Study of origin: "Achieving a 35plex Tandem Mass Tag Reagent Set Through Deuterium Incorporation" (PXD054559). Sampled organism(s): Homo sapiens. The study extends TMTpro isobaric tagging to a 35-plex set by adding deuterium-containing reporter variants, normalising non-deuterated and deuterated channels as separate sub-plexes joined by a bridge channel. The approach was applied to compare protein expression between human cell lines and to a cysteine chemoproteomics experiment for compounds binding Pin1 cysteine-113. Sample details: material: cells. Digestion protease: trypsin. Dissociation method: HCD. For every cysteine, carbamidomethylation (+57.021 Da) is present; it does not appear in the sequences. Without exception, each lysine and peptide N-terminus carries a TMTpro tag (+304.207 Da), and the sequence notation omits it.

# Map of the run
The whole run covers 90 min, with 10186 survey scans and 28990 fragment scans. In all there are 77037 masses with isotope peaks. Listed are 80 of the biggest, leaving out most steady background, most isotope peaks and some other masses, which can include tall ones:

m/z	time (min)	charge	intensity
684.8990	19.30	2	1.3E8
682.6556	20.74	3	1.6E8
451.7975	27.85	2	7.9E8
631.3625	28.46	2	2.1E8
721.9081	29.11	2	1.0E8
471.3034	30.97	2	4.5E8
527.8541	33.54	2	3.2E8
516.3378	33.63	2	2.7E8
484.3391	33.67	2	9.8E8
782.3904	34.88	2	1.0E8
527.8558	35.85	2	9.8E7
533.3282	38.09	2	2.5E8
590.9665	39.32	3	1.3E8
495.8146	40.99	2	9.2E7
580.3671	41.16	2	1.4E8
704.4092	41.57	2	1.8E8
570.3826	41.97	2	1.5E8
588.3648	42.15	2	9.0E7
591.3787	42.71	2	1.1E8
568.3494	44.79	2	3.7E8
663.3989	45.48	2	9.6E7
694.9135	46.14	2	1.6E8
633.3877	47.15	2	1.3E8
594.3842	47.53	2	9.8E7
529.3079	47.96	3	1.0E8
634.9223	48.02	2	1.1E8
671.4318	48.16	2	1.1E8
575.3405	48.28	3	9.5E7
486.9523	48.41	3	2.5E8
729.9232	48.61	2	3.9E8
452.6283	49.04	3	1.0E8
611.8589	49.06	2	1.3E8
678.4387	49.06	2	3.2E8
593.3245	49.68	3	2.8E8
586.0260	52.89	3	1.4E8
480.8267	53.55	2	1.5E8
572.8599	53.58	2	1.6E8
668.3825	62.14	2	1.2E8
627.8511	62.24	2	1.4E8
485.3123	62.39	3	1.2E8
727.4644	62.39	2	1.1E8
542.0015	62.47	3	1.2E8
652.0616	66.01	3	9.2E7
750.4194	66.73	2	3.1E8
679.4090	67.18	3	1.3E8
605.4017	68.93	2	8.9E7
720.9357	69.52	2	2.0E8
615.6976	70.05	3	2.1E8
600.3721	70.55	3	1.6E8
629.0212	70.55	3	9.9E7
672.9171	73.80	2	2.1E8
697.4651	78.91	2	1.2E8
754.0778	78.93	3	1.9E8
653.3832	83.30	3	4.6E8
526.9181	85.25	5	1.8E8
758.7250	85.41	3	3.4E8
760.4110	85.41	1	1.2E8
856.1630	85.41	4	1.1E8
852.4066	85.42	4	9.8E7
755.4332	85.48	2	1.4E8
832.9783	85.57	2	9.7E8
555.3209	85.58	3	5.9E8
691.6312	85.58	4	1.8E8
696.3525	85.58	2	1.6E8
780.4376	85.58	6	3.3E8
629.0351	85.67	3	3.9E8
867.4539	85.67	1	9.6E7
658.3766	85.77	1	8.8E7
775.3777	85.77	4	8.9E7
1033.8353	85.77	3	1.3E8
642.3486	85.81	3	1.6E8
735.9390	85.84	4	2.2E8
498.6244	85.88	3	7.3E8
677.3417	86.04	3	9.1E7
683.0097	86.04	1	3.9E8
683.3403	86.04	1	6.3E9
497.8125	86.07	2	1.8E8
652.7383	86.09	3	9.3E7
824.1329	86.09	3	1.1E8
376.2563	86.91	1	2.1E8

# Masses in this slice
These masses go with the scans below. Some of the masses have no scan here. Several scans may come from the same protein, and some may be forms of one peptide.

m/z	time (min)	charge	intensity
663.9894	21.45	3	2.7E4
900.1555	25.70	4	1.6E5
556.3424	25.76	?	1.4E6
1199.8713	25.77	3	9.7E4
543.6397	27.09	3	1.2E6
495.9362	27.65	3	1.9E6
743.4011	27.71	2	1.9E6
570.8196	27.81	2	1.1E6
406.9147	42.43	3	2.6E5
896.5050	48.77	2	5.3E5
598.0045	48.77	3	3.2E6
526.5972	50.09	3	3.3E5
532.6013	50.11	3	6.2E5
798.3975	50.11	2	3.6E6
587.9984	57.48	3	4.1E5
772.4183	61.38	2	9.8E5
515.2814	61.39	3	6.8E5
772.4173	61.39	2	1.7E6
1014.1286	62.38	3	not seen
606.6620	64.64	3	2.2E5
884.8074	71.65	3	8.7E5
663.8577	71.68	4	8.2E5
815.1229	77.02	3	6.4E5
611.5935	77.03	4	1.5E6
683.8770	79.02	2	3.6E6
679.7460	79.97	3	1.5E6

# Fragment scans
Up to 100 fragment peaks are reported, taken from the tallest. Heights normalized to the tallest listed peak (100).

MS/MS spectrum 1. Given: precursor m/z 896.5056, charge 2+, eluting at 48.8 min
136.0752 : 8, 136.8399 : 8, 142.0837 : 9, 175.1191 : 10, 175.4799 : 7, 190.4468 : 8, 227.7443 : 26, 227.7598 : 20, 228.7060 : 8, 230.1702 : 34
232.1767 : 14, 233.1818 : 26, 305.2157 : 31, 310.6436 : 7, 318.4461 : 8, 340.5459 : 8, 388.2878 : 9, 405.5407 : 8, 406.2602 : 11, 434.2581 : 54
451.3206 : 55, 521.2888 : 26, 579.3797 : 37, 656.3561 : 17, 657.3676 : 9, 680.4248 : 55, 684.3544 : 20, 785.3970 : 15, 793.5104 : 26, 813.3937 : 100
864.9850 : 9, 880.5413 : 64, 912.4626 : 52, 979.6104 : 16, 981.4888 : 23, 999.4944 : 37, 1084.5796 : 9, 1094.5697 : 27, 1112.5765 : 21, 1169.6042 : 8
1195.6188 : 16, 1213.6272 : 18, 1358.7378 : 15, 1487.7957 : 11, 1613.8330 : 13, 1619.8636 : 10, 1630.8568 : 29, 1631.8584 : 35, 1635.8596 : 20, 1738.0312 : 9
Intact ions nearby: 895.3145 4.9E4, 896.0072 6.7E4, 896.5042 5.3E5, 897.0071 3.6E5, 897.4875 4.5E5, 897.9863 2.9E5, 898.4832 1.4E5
Proposed sequence: ESYEVSLTQK (near certain, 99%)
Labelled peaks: imm Y at 136.0752, cleaved tag at 305.2157, a_1 at 406.2602, b_1 at 434.2581, y_1 at 451.3206, b_2 at 521.2888, y_2 at 579.3797, a_3 at 656.3561, y_3 at 680.4248, b_3 at 684.3544, a_4 at 785.3970, y_4 at 793.5104, b_4 at 813.3937, y_5 at 880.5413, b_5 at 912.4626, y_6 at 979.6104, b_6-H2O at 981.4888, b_6 at 999.4944, a_7 at 1084.5796, b_7-H2O at 1094.5697, b_7 at 1112.5765, b_8-H2O at 1195.6188, b_8 at 1213.6272, y_9 at 1358.7378

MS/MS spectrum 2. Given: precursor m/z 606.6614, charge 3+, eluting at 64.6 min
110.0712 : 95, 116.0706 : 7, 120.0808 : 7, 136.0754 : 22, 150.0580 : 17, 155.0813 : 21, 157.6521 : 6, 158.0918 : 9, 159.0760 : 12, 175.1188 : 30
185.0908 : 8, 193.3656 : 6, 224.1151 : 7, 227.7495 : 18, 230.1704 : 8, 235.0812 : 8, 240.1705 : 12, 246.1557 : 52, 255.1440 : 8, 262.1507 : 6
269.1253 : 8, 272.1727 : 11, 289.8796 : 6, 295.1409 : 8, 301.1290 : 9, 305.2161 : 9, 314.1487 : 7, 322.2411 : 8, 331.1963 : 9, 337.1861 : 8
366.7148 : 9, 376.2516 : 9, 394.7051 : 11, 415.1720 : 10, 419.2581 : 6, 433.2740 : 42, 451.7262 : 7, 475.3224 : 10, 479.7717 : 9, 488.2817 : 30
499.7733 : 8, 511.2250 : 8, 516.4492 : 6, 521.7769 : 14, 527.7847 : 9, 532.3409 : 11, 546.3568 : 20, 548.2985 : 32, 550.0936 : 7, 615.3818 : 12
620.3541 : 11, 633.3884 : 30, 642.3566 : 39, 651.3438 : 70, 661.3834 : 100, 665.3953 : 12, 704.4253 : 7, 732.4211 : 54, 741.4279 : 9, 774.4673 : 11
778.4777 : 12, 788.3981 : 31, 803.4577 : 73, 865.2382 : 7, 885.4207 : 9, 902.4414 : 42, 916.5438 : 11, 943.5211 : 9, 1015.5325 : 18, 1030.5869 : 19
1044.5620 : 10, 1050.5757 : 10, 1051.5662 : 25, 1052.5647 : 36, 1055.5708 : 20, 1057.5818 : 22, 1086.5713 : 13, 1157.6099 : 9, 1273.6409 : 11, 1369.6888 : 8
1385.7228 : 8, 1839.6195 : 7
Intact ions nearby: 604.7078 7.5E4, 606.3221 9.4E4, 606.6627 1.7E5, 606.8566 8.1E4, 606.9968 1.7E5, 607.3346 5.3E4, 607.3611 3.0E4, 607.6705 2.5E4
Proposed sequence: QLDAAINHYIEAR (very likely, 90%)
Labelled peaks: imm H at 110.0712, imm Y at 136.0754, y_1-NH3 at 158.0918, y_1 at 175.1188, y_2 at 246.1557, HY internal at 301.1290, cleaved tag at 305.2161, y_6 2+ at 394.7051, NHY internal at 415.1720, b_1 at 433.2740, y_7 2+ at 451.7262, y_4 at 488.2817, b_2 at 546.3568, a_3 at 633.3884, y_5 at 651.3438, b_3 at 661.3834, a_4 at 704.4253, b_4 at 732.4211, y_6 at 788.3981, b_5 at 803.4577, y_7-NH3 at 885.4207, y_7 at 902.4414, b_6 at 916.5438, y_8 at 1015.5325, b_7 at 1030.5869, y_9 at 1086.5713, y_10 at 1157.6099, y_12 at 1385.7228

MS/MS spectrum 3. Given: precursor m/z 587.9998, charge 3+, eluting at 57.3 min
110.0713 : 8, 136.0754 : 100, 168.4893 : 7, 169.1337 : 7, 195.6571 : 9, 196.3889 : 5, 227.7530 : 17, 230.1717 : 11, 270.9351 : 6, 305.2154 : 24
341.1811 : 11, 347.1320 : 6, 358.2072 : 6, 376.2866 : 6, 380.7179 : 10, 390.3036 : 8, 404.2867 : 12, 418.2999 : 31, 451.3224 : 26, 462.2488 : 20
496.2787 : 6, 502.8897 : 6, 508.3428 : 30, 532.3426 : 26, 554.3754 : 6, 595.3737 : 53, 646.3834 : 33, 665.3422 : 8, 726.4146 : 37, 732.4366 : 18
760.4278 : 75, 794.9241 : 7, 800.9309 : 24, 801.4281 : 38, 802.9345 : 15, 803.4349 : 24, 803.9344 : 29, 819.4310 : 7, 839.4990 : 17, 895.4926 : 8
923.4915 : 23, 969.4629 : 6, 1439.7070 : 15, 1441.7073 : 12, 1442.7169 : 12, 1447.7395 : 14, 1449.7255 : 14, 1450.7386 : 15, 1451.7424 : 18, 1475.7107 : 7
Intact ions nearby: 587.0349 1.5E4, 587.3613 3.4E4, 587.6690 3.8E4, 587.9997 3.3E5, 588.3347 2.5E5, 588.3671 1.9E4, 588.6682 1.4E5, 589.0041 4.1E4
Proposed sequence: LNNNYLMSGK (near certain, 99%)
Labelled peaks: imm Y at 136.0754, cleaved tag at 305.2154, a_1 at 390.3036, b_1 at 418.2999, y_1 at 451.3224, y_2 at 508.3428, b_2 at 532.3426, y_3 at 595.3737, b_3 at 646.3834, y_4 at 726.4146, a_4 at 732.4366, b_4 at 760.4278, y_5 at 839.4990, a_5 at 895.4926, b_5 at 923.4915

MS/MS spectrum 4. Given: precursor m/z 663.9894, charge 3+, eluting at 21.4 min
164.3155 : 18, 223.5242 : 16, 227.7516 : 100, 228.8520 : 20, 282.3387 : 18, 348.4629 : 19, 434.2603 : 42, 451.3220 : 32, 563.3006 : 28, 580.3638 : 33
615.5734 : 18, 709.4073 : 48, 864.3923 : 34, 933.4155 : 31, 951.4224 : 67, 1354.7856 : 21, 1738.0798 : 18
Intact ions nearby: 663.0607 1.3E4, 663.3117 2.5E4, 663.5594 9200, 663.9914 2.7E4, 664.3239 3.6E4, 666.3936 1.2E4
Proposed sequence: EEGEDSMAQEEK (near certain, 99%)
Labelled peaks: b_1 at 434.2603, y_1 at 451.3220, b_2 at 563.3006, y_2 at 580.3638, y_3 at 709.4073, b_5 at 864.3923, b_6-H2O at 933.4155, b_6 at 951.4224

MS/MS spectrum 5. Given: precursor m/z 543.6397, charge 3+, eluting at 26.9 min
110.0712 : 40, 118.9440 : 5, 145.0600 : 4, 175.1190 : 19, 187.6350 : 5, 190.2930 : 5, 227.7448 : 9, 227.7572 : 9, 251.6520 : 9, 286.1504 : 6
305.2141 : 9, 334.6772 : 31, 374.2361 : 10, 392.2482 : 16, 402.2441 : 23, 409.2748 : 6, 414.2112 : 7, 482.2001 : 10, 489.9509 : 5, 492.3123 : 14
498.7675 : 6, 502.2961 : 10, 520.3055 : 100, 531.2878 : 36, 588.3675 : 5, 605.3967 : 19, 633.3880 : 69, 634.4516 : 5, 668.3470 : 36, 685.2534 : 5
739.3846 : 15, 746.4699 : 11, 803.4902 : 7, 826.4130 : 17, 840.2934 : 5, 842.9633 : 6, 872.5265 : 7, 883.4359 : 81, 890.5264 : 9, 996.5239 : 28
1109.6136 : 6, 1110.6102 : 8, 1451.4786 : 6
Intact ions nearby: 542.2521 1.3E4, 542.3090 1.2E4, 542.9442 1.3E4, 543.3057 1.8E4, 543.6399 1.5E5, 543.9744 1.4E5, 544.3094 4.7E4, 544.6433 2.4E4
Proposed sequence: SQLLGSAHEVQR (near certain, 99%)
Labelled peaks: imm H at 110.0712, GS internal at 145.0600, y_1 at 175.1190, y_2-NH3 at 286.1504, cleaved tag at 305.2141, y_5 2+ at 334.6772, b_1 at 392.2482, y_3 at 402.2441, a_2 at 492.3123, y_9 2+ at 498.7675, b_2-H2O at 502.2961, b_2 at 520.3055, y_4 at 531.2878, a_3 at 605.3967, b_3 at 633.3880, y_5 at 668.3470, y_6 at 739.3846, b_4 at 746.4699, b_5 at 803.4902, y_7 at 826.4130, b_6-H2O at 872.5265, y_8 at 883.4359, b_6 at 890.5264, y_9 at 996.5239, y_10 at 1109.6136

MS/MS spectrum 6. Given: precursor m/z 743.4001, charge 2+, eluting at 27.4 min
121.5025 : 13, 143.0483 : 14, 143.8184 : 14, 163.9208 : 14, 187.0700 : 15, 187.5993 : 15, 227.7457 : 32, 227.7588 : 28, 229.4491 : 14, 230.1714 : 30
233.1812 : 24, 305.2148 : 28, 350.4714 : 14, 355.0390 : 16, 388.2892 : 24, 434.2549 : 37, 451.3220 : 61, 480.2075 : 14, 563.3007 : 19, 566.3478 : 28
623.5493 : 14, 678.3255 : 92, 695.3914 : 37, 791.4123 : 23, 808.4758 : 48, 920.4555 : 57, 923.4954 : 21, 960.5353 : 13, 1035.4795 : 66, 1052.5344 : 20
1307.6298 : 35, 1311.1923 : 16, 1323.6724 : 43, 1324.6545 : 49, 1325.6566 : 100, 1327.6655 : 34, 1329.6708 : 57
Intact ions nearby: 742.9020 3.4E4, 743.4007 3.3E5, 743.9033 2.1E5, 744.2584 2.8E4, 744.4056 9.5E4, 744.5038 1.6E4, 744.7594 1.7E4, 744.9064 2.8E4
Proposed sequence: EEDLEDK (near certain, 99%)
Labelled peaks: cleaved tag at 305.2148, b_1 at 434.2549, y_1 at 451.3220, b_2 at 563.3007, y_2 at 566.3478, b_3 at 678.3255, y_3 at 695.3914, b_4 at 791.4123, y_4 at 808.4758, b_5 at 920.4555, y_5 at 923.4954, b_6 at 1035.4795, y_6 at 1052.5344

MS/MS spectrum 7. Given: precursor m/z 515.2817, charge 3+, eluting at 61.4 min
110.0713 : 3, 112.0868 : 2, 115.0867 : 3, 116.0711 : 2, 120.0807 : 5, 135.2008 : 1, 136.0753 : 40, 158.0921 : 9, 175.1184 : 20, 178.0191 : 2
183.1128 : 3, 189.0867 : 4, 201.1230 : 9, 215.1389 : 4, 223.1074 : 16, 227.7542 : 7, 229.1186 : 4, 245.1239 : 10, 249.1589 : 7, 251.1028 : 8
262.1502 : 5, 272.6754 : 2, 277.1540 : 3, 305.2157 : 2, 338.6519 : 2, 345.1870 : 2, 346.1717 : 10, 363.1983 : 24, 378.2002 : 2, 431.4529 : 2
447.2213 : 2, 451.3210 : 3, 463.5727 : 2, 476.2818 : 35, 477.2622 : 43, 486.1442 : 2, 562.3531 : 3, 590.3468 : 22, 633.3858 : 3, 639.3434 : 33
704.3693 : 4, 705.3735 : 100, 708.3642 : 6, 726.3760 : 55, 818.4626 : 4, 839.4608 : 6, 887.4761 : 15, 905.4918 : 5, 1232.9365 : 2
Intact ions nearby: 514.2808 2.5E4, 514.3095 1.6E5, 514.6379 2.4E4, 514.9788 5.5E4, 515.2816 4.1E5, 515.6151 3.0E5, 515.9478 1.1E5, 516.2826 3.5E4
Proposed sequence: GDLDISYITSR (near certain, 99%)
Labelled peaks: imm R-NH3 at 112.0868, imm Y at 136.0753, y_1-NH3 at 158.0921, y_1 at 175.1184, IS-H2O internal at 183.1128, TS internal at 189.0867, IS internal at 201.1230, IT internal at 215.1389, SY-CO internal at 223.1074, DL internal at 229.1186, y_2-NH3 at 245.1239, YI-CO internal at 249.1589, SY internal at 251.1028, y_2 at 262.1502, YI internal at 277.1540, cleaved tag at 305.2157, y_3-H2O at 345.1870, y_3-NH3 at 346.1717, y_3 at 363.1983, YIT internal at 378.2002, y_4 at 476.2818, b_2 at 477.2622, a_3 at 562.3531, b_3 at 590.3468, y_5 at 639.3434, b_4 at 705.3735, y_6-H2O at 708.3642, y_6 at 726.3760, b_5 at 818.4626, y_7 at 839.4608, b_6-H2O at 887.4761, b_6 at 905.4918

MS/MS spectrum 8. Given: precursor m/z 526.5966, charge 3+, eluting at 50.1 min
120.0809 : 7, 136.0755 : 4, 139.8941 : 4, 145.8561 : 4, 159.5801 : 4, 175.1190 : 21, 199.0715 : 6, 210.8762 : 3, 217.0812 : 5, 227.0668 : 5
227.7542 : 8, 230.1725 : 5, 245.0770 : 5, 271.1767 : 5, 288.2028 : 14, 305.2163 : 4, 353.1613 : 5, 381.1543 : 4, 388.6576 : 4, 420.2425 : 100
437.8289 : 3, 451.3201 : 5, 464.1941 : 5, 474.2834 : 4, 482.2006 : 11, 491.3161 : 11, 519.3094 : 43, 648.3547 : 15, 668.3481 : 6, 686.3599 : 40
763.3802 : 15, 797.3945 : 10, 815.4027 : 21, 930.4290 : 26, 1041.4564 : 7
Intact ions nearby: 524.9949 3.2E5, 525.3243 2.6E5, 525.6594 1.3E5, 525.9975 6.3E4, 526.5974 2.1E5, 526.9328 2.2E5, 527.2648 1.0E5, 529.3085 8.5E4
Proposed sequence: DVEDEET(-18.01)WIR (likely, 65%); DVEDEE(-18.01)TWIR (long shot, 25%)
These differ only in where the modification sits.
Labelled peaks (first sequence): y_1 at 175.1190, ED-CO internal at 217.0812, ED-H2O internal at 227.0668, ED internal at 245.0770, y_2-NH3 at 271.1767, y_2 at 288.2028, cleaved tag at 305.2163, b_1 at 420.2425, y_3 at 474.2834, a_2 at 491.3161, b_2 at 519.3094, b_3 at 648.3547, y_5-H2O at 668.3481, y_5 at 686.3599, b_4 at 763.3802, y_6-H2O at 797.3945, y_6 at 815.4027, y_7 at 930.4290, y_8-H2O at 1041.4564

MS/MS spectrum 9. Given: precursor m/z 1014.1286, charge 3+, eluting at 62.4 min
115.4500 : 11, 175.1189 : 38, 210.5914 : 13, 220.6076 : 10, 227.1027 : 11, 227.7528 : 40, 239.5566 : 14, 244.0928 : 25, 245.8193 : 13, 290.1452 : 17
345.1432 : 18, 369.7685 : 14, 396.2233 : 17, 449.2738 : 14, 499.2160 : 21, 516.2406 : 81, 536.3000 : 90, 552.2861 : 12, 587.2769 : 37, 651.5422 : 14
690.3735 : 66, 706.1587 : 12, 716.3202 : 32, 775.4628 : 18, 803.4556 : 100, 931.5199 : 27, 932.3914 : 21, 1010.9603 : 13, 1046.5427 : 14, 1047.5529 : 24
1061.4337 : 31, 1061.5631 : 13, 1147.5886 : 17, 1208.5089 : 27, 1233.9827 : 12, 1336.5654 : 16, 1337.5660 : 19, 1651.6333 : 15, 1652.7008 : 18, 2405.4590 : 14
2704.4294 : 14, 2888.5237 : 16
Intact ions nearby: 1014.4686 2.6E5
Proposed sequence: GSSPGIQDTLEAEDGAFETDEAPEDR (near certain, 99%)
Labelled peaks: y_1 at 175.1189, PE internal at 227.1027, QD internal at 244.0928, y_2 at 290.1452, PGIQ internal at 396.2233, y_4-NH3 at 499.2160, y_4 at 516.2406, b_3 at 536.3000, y_5 at 587.2769, b_5 at 690.3735, y_6 at 716.3202, a_6 at 775.4628, b_6 at 803.4556, b_7 at 931.5199, y_8 at 932.3914, b_8 at 1046.5427, y_9 at 1061.4337, b_9 at 1147.5886, y_10 at 1208.5089, y_12 at 1336.5654, y_12 M+1 at 1337.5660

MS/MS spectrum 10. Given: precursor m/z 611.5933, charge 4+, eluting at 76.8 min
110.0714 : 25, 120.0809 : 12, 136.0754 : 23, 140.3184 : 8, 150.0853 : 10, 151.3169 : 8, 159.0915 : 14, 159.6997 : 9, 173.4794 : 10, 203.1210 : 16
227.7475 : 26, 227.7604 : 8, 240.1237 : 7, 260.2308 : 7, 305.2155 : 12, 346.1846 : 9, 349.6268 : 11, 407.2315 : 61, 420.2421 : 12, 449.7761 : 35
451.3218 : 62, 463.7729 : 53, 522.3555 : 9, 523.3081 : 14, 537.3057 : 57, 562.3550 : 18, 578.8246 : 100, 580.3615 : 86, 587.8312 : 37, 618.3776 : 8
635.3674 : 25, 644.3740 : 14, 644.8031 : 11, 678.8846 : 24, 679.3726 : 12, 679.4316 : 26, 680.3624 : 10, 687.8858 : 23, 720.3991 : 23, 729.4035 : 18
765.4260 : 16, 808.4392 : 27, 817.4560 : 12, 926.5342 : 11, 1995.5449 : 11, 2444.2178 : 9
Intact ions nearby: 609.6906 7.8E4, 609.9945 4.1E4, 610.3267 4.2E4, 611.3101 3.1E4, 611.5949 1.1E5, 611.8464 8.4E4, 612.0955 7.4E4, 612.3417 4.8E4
Proposed sequence: VNTHGIFTISTASMVEK (near certain, 99%)
Labelled peaks: imm H at 110.0714, imm F at 120.0809, cleaved tag at 305.2155, b_5 2+ at 407.2315, y_1 at 451.3218, b_6 2+ at 463.7729, b_7 2+ at 537.3057, y_2-H2O at 562.3550, y_8 2+ at 578.8246, y_2 at 580.3615, b_8 2+ at 587.8312, y_9 2+ at 635.3674, b_9 2+ at 644.3740, b_10-H2O 2+ at 678.8846, b_10-NH3 2+ at 679.3726, y_3 at 679.4316, b_10 2+ at 687.8858, b_11-H2O 2+ at 729.4035, b_12-NH3 2+ at 765.4260, b_13-H2O 2+ at 808.4392, b_13 2+ at 817.4560, b_6 at 926.5342

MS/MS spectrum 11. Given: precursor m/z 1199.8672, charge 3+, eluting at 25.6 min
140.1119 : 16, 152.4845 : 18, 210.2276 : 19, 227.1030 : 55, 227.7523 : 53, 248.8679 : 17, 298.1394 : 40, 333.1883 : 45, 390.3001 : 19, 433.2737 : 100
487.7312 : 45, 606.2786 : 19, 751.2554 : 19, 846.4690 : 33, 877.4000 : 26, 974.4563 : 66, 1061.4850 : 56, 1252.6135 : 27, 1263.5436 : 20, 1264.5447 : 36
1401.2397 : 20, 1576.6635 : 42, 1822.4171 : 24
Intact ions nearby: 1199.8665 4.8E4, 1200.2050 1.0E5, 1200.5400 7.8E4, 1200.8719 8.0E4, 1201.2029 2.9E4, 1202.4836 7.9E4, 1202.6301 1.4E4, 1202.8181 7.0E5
Proposed sequence: QPGSTAQYDAGAGSPEAEPTDSDSPPSSSADASR (very likely, 90%)
Labelled peaks: PE internal at 227.1030, PEA internal at 298.1394, y_3 at 333.1883, b_1 at 433.2737, y_10 2+ at 487.7312, y_6 at 606.2786, b_6 at 846.4690, y_9 at 877.4000, y_10 at 974.4563, y_11 at 1061.4850, b_9 at 1252.6135, y_13 at 1263.5436, y_16 at 1576.6635

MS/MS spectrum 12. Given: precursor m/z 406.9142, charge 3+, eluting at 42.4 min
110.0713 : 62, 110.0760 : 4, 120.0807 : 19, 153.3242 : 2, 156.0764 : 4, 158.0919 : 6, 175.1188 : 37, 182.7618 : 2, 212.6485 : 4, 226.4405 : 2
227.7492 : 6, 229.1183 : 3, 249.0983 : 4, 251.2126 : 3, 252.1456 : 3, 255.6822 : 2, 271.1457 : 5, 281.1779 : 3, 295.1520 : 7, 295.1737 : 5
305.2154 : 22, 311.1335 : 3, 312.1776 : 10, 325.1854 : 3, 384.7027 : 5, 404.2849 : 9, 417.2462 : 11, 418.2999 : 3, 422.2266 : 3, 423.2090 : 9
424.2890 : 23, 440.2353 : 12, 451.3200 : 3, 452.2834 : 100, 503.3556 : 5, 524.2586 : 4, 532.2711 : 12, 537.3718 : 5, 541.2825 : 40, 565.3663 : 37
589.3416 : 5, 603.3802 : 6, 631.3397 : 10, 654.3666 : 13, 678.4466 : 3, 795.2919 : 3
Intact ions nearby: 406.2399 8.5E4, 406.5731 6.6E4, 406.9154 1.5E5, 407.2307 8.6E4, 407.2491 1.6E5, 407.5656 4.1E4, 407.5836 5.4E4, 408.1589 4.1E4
Proposed sequence: FLLTQHR (near certain, 99%)
Labelled peaks: imm H at 110.0713, imm F at 120.0807, y_1-NH3 at 158.0919, y_1 at 175.1188, y_4 2+ at 271.1457, y_2-NH3 at 295.1520, cleaved tag at 305.2154, y_2 at 312.1776, y_3-H2O at 422.2266, y_3-NH3 at 423.2090, a_1 at 424.2890, y_3 at 440.2353, b_1 at 452.2834, y_4-NH3 at 524.2586, a_2 at 537.3718, y_4 at 541.2825, b_2 at 565.3663, y_5 at 654.3666, b_3 at 678.4466

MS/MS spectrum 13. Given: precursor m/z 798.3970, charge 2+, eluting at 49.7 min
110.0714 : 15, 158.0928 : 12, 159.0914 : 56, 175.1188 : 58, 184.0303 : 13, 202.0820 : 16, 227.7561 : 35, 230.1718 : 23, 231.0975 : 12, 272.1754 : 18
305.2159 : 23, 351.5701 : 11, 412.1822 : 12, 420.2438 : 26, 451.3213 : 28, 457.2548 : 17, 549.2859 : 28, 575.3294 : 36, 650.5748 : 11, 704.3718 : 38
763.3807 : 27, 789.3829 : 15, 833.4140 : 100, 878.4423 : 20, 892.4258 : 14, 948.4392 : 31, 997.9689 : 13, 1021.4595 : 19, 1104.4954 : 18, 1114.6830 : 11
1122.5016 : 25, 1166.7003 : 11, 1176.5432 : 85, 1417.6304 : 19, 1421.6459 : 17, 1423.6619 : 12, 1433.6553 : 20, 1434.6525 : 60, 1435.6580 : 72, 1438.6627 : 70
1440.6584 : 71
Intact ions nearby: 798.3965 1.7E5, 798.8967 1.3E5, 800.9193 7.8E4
Proposed sequence: DVEDEETWIR (near certain, 99%)
Labelled peaks: y_1-NH3 at 158.0928, imm W at 159.0914, y_1 at 175.1188, ET internal at 231.0975, cleaved tag at 305.2159, b_1 at 420.2438, y_3-NH3 at 457.2548, y_4 at 575.3294, y_5 at 704.3718, b_4 at 763.3807, p-H2O 2+ at 789.3829, y_6 at 833.4140, b_5 at 892.4258, y_7 at 948.4392, b_6 at 1021.4595, b_7-H2O at 1104.4954, b_7 at 1122.5016, y_9 at 1176.5432

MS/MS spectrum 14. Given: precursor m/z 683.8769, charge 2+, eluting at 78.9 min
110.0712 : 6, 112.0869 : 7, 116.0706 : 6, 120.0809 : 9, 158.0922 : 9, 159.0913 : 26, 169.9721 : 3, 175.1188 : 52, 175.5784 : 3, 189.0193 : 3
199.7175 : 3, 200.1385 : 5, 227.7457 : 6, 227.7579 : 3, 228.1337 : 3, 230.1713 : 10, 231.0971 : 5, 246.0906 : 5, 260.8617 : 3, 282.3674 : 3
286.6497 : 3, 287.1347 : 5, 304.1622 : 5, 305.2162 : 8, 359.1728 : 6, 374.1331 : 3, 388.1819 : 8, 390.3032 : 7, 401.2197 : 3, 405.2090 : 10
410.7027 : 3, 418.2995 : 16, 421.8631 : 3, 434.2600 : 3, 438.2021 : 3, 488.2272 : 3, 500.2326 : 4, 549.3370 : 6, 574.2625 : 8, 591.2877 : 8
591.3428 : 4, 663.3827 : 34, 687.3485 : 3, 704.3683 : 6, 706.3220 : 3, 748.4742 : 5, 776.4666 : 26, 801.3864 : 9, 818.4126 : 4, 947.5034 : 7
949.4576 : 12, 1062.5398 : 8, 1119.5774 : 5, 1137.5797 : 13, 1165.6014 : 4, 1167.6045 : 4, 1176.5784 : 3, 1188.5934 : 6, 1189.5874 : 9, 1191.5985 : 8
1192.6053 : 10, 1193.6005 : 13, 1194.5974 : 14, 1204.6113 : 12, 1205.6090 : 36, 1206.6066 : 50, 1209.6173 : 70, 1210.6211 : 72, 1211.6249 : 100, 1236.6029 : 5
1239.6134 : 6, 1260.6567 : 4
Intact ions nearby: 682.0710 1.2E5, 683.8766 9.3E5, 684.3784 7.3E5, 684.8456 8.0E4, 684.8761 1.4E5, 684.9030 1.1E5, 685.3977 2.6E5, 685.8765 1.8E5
Proposed sequence: LMNLWTER (near certain, 99%)
Labelled peaks: imm R-NH3 at 112.0869, y_1-NH3 at 158.0922, imm W at 159.0913, y_1 at 175.1188, y_2-NH3 at 287.1347, y_2 at 304.1622, cleaved tag at 305.2162, MNL internal at 359.1728, y_3-NH3 at 388.1819, a_1 at 390.3032, LWT internal at 401.2197, y_3 at 405.2090, b_1 at 418.2995, b_2 at 549.3370, y_4-NH3 at 574.2625, y_4 at 591.2877, b_3 at 663.3827, y_5-NH3 at 687.3485, y_5 at 704.3683, a_4 at 748.4742, b_4 at 776.4666, y_6-NH3 at 801.3864, y_6 at 818.4126, y_7 at 949.4576

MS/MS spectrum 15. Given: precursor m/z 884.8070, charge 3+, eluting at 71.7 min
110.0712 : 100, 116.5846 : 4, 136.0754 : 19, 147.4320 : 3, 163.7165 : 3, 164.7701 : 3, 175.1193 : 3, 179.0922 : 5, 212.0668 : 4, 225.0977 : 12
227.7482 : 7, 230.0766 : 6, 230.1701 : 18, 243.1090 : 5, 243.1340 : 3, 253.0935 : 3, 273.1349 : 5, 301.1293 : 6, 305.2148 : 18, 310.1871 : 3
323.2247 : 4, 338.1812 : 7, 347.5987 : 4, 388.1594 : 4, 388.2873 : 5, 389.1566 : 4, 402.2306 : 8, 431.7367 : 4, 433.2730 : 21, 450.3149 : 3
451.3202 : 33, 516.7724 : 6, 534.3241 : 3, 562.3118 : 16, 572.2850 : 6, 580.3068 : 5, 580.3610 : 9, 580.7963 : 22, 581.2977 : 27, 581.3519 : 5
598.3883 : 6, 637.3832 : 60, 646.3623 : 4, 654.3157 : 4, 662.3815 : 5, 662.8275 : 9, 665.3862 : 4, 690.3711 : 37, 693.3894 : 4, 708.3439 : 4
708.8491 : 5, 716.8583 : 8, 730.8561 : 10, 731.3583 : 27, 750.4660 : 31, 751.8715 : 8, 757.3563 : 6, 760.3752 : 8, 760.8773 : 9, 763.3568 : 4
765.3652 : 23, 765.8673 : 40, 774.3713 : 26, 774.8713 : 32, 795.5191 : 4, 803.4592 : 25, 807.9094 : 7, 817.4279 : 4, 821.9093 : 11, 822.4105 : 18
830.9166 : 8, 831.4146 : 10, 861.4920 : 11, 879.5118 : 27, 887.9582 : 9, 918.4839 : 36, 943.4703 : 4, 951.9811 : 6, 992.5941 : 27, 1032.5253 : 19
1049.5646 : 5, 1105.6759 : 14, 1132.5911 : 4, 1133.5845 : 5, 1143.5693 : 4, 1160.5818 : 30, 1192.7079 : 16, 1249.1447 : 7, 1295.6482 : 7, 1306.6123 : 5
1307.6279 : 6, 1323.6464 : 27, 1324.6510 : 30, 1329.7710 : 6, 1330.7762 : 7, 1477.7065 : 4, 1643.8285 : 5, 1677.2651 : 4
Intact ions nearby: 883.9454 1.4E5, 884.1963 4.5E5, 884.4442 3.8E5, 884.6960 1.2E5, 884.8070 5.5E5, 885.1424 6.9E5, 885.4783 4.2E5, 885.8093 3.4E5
Proposed sequence: QEQIDNQYHSLLELGEK (near certain, 99%)
Labelled peaks: imm H at 110.0712, imm Y at 136.0754, HS internal at 225.0977, DN internal at 230.0766, NQ internal at 243.1090, LE internal at 243.1340, YH-CO internal at 273.1349, YH internal at 301.1293, cleaved tag at 305.2148, y_3-H2O 2+ at 310.1871, HSL internal at 338.1812, YHS internal at 388.1594, b_1 at 433.2730, y_1 at 451.3202, a_2 at 534.3241, b_2 at 562.3118, y_2 at 580.3610, y_3 at 637.3832, a_3 at 662.3815, y_9 2+ at 665.3862, b_3 at 690.3711, b_9 2+ at 730.8561, y_4 at 750.4660, b_10-H2O 2+ at 765.3652, b_10-NH3 2+ at 765.8673, b_10 2+ at 774.3713, b_10 2+ M+1 at 774.8713, b_4 at 803.4592, b_11-H2O 2+ at 821.9093, b_11-H2O 2+ M+1 at 822.4105, b_11 2+ at 830.9166, b_11 2+ M+1 at 831.4146, y_5-H2O at 861.4920, y_5 at 879.5118, b_5 at 918.4839, b_13-NH3 2+ at 943.4703, b_13 2+ at 951.9811, y_6 at 992.5941, b_6 at 1032.5253, y_7 at 1105.6759, a_7 at 1132.5911, a_7 M+1 at 1133.5845, b_7 at 1160.5818, y_8 at 1192.7079, a_8 at 1295.6482, b_8-NH3 at 1306.6123, b_8 at 1323.6464, b_8 M+1 at 1324.6510, y_9 at 1329.7710, y_9 M+1 at 1330.7762

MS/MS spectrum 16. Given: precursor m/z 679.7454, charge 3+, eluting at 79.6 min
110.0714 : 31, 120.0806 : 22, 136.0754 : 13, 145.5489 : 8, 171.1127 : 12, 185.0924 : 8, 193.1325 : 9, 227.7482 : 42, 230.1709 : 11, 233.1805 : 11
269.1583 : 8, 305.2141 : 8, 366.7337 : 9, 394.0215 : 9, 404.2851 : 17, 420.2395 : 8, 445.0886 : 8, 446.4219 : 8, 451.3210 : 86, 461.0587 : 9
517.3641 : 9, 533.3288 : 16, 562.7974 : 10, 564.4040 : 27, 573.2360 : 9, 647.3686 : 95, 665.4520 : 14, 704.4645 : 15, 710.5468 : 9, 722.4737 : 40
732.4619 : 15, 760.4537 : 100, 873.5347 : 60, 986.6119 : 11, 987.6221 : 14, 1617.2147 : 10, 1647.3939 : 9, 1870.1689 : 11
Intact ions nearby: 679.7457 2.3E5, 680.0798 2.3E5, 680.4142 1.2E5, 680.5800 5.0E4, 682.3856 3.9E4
Proposed sequence: VENLLLSNQGTIK (near certain, 99%)
Labelled peaks: cleaved tag at 305.2141, b_1 at 404.2851, y_1 at 451.3210, b_2 at 533.3288, y_2 at 564.4040, b_3 at 647.3686, y_3 at 665.4520, y_4-H2O at 704.4645, y_4 at 722.4737, a_4 at 732.4619, b_4 at 760.4537, b_5 at 873.5347, b_6 at 986.6119, b_6 M+1 at 987.6221

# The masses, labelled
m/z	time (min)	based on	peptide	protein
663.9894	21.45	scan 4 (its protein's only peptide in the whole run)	EEGEDSMAQEEK	WDR55 (rests on one peptide)
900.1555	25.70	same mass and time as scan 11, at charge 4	QPGSTAQYDAGAGSPEAEPTDSDSPPSSSADASR	GAK
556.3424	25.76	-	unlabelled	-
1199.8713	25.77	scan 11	QPGSTAQYDAGAGSPEAEPTDSDSPPSSSADASR	GAK
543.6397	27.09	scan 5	SQLLGSAHEVQR	SPTAN1
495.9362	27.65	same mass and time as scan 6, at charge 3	EEDLEDK	HSPH1
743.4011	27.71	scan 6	EEDLEDK	HSPH1
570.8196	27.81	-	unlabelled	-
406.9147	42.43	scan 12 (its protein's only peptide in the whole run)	FLLTQHR	SLC2A8 (rests on one peptide)
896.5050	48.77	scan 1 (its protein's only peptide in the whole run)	ESYEVSLTQK	OCIAD1 (rests on one peptide)
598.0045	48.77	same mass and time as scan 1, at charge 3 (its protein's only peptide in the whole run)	ESYEVSLTQK	OCIAD1 (rests on one peptide)
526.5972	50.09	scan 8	DVEDEET(-18.01)WIR (site uncertain)	SPTAN1
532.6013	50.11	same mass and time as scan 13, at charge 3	DVEDEETWIR	SPTAN1
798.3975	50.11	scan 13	DVEDEETWIR	SPTAN1
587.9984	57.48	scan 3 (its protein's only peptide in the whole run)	LNNNYLMSGK	CENPC (rests on one peptide)
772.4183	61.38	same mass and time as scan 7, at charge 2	GDLDISYITSR	GAK
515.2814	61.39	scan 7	GDLDISYITSR	GAK
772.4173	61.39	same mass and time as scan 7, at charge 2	GDLDISYITSR	GAK
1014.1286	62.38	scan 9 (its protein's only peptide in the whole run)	GSSPGIQDTLEAEDGAFETDEAPEDR	WDR3 (rests on one peptide)
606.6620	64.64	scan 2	QLDAAINHYIEAR	IFT172
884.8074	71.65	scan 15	QEQIDNQYHSLLELGEK	a variant or close relative of SPTAN1
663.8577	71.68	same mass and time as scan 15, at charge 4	QEQIDNQYHSLLELGEK	a variant or close relative of SPTAN1
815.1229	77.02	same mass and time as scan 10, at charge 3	VNTHGIFTISTASMVEK	HSPH1
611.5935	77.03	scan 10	VNTHGIFTISTASMVEK	HSPH1
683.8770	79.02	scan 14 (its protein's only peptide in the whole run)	LMNLWTER	KIF11 (rests on one peptide)
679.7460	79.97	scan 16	VENLLLSNQGTIK	GAK

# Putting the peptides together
- Scans 5, 8, 13 and 15: 3 peptides of Spectrin alpha chain, non-erythrocytic 1 (SPTAN1, Q13813) or of its close relatives.
- Scans 6 and 10: 2 peptides of Heat shock protein 105 kDa (HSPH1, Q92598). These scans cover residues 484-500 and 825-831 of its 858 residues.
- Scans 7, 11 and 16: 3 peptides of Cyclin-G-associated kinase (GAK, O14976). These scans cover residues 176-188, 406-416 and 757-790 of its 1311 residues.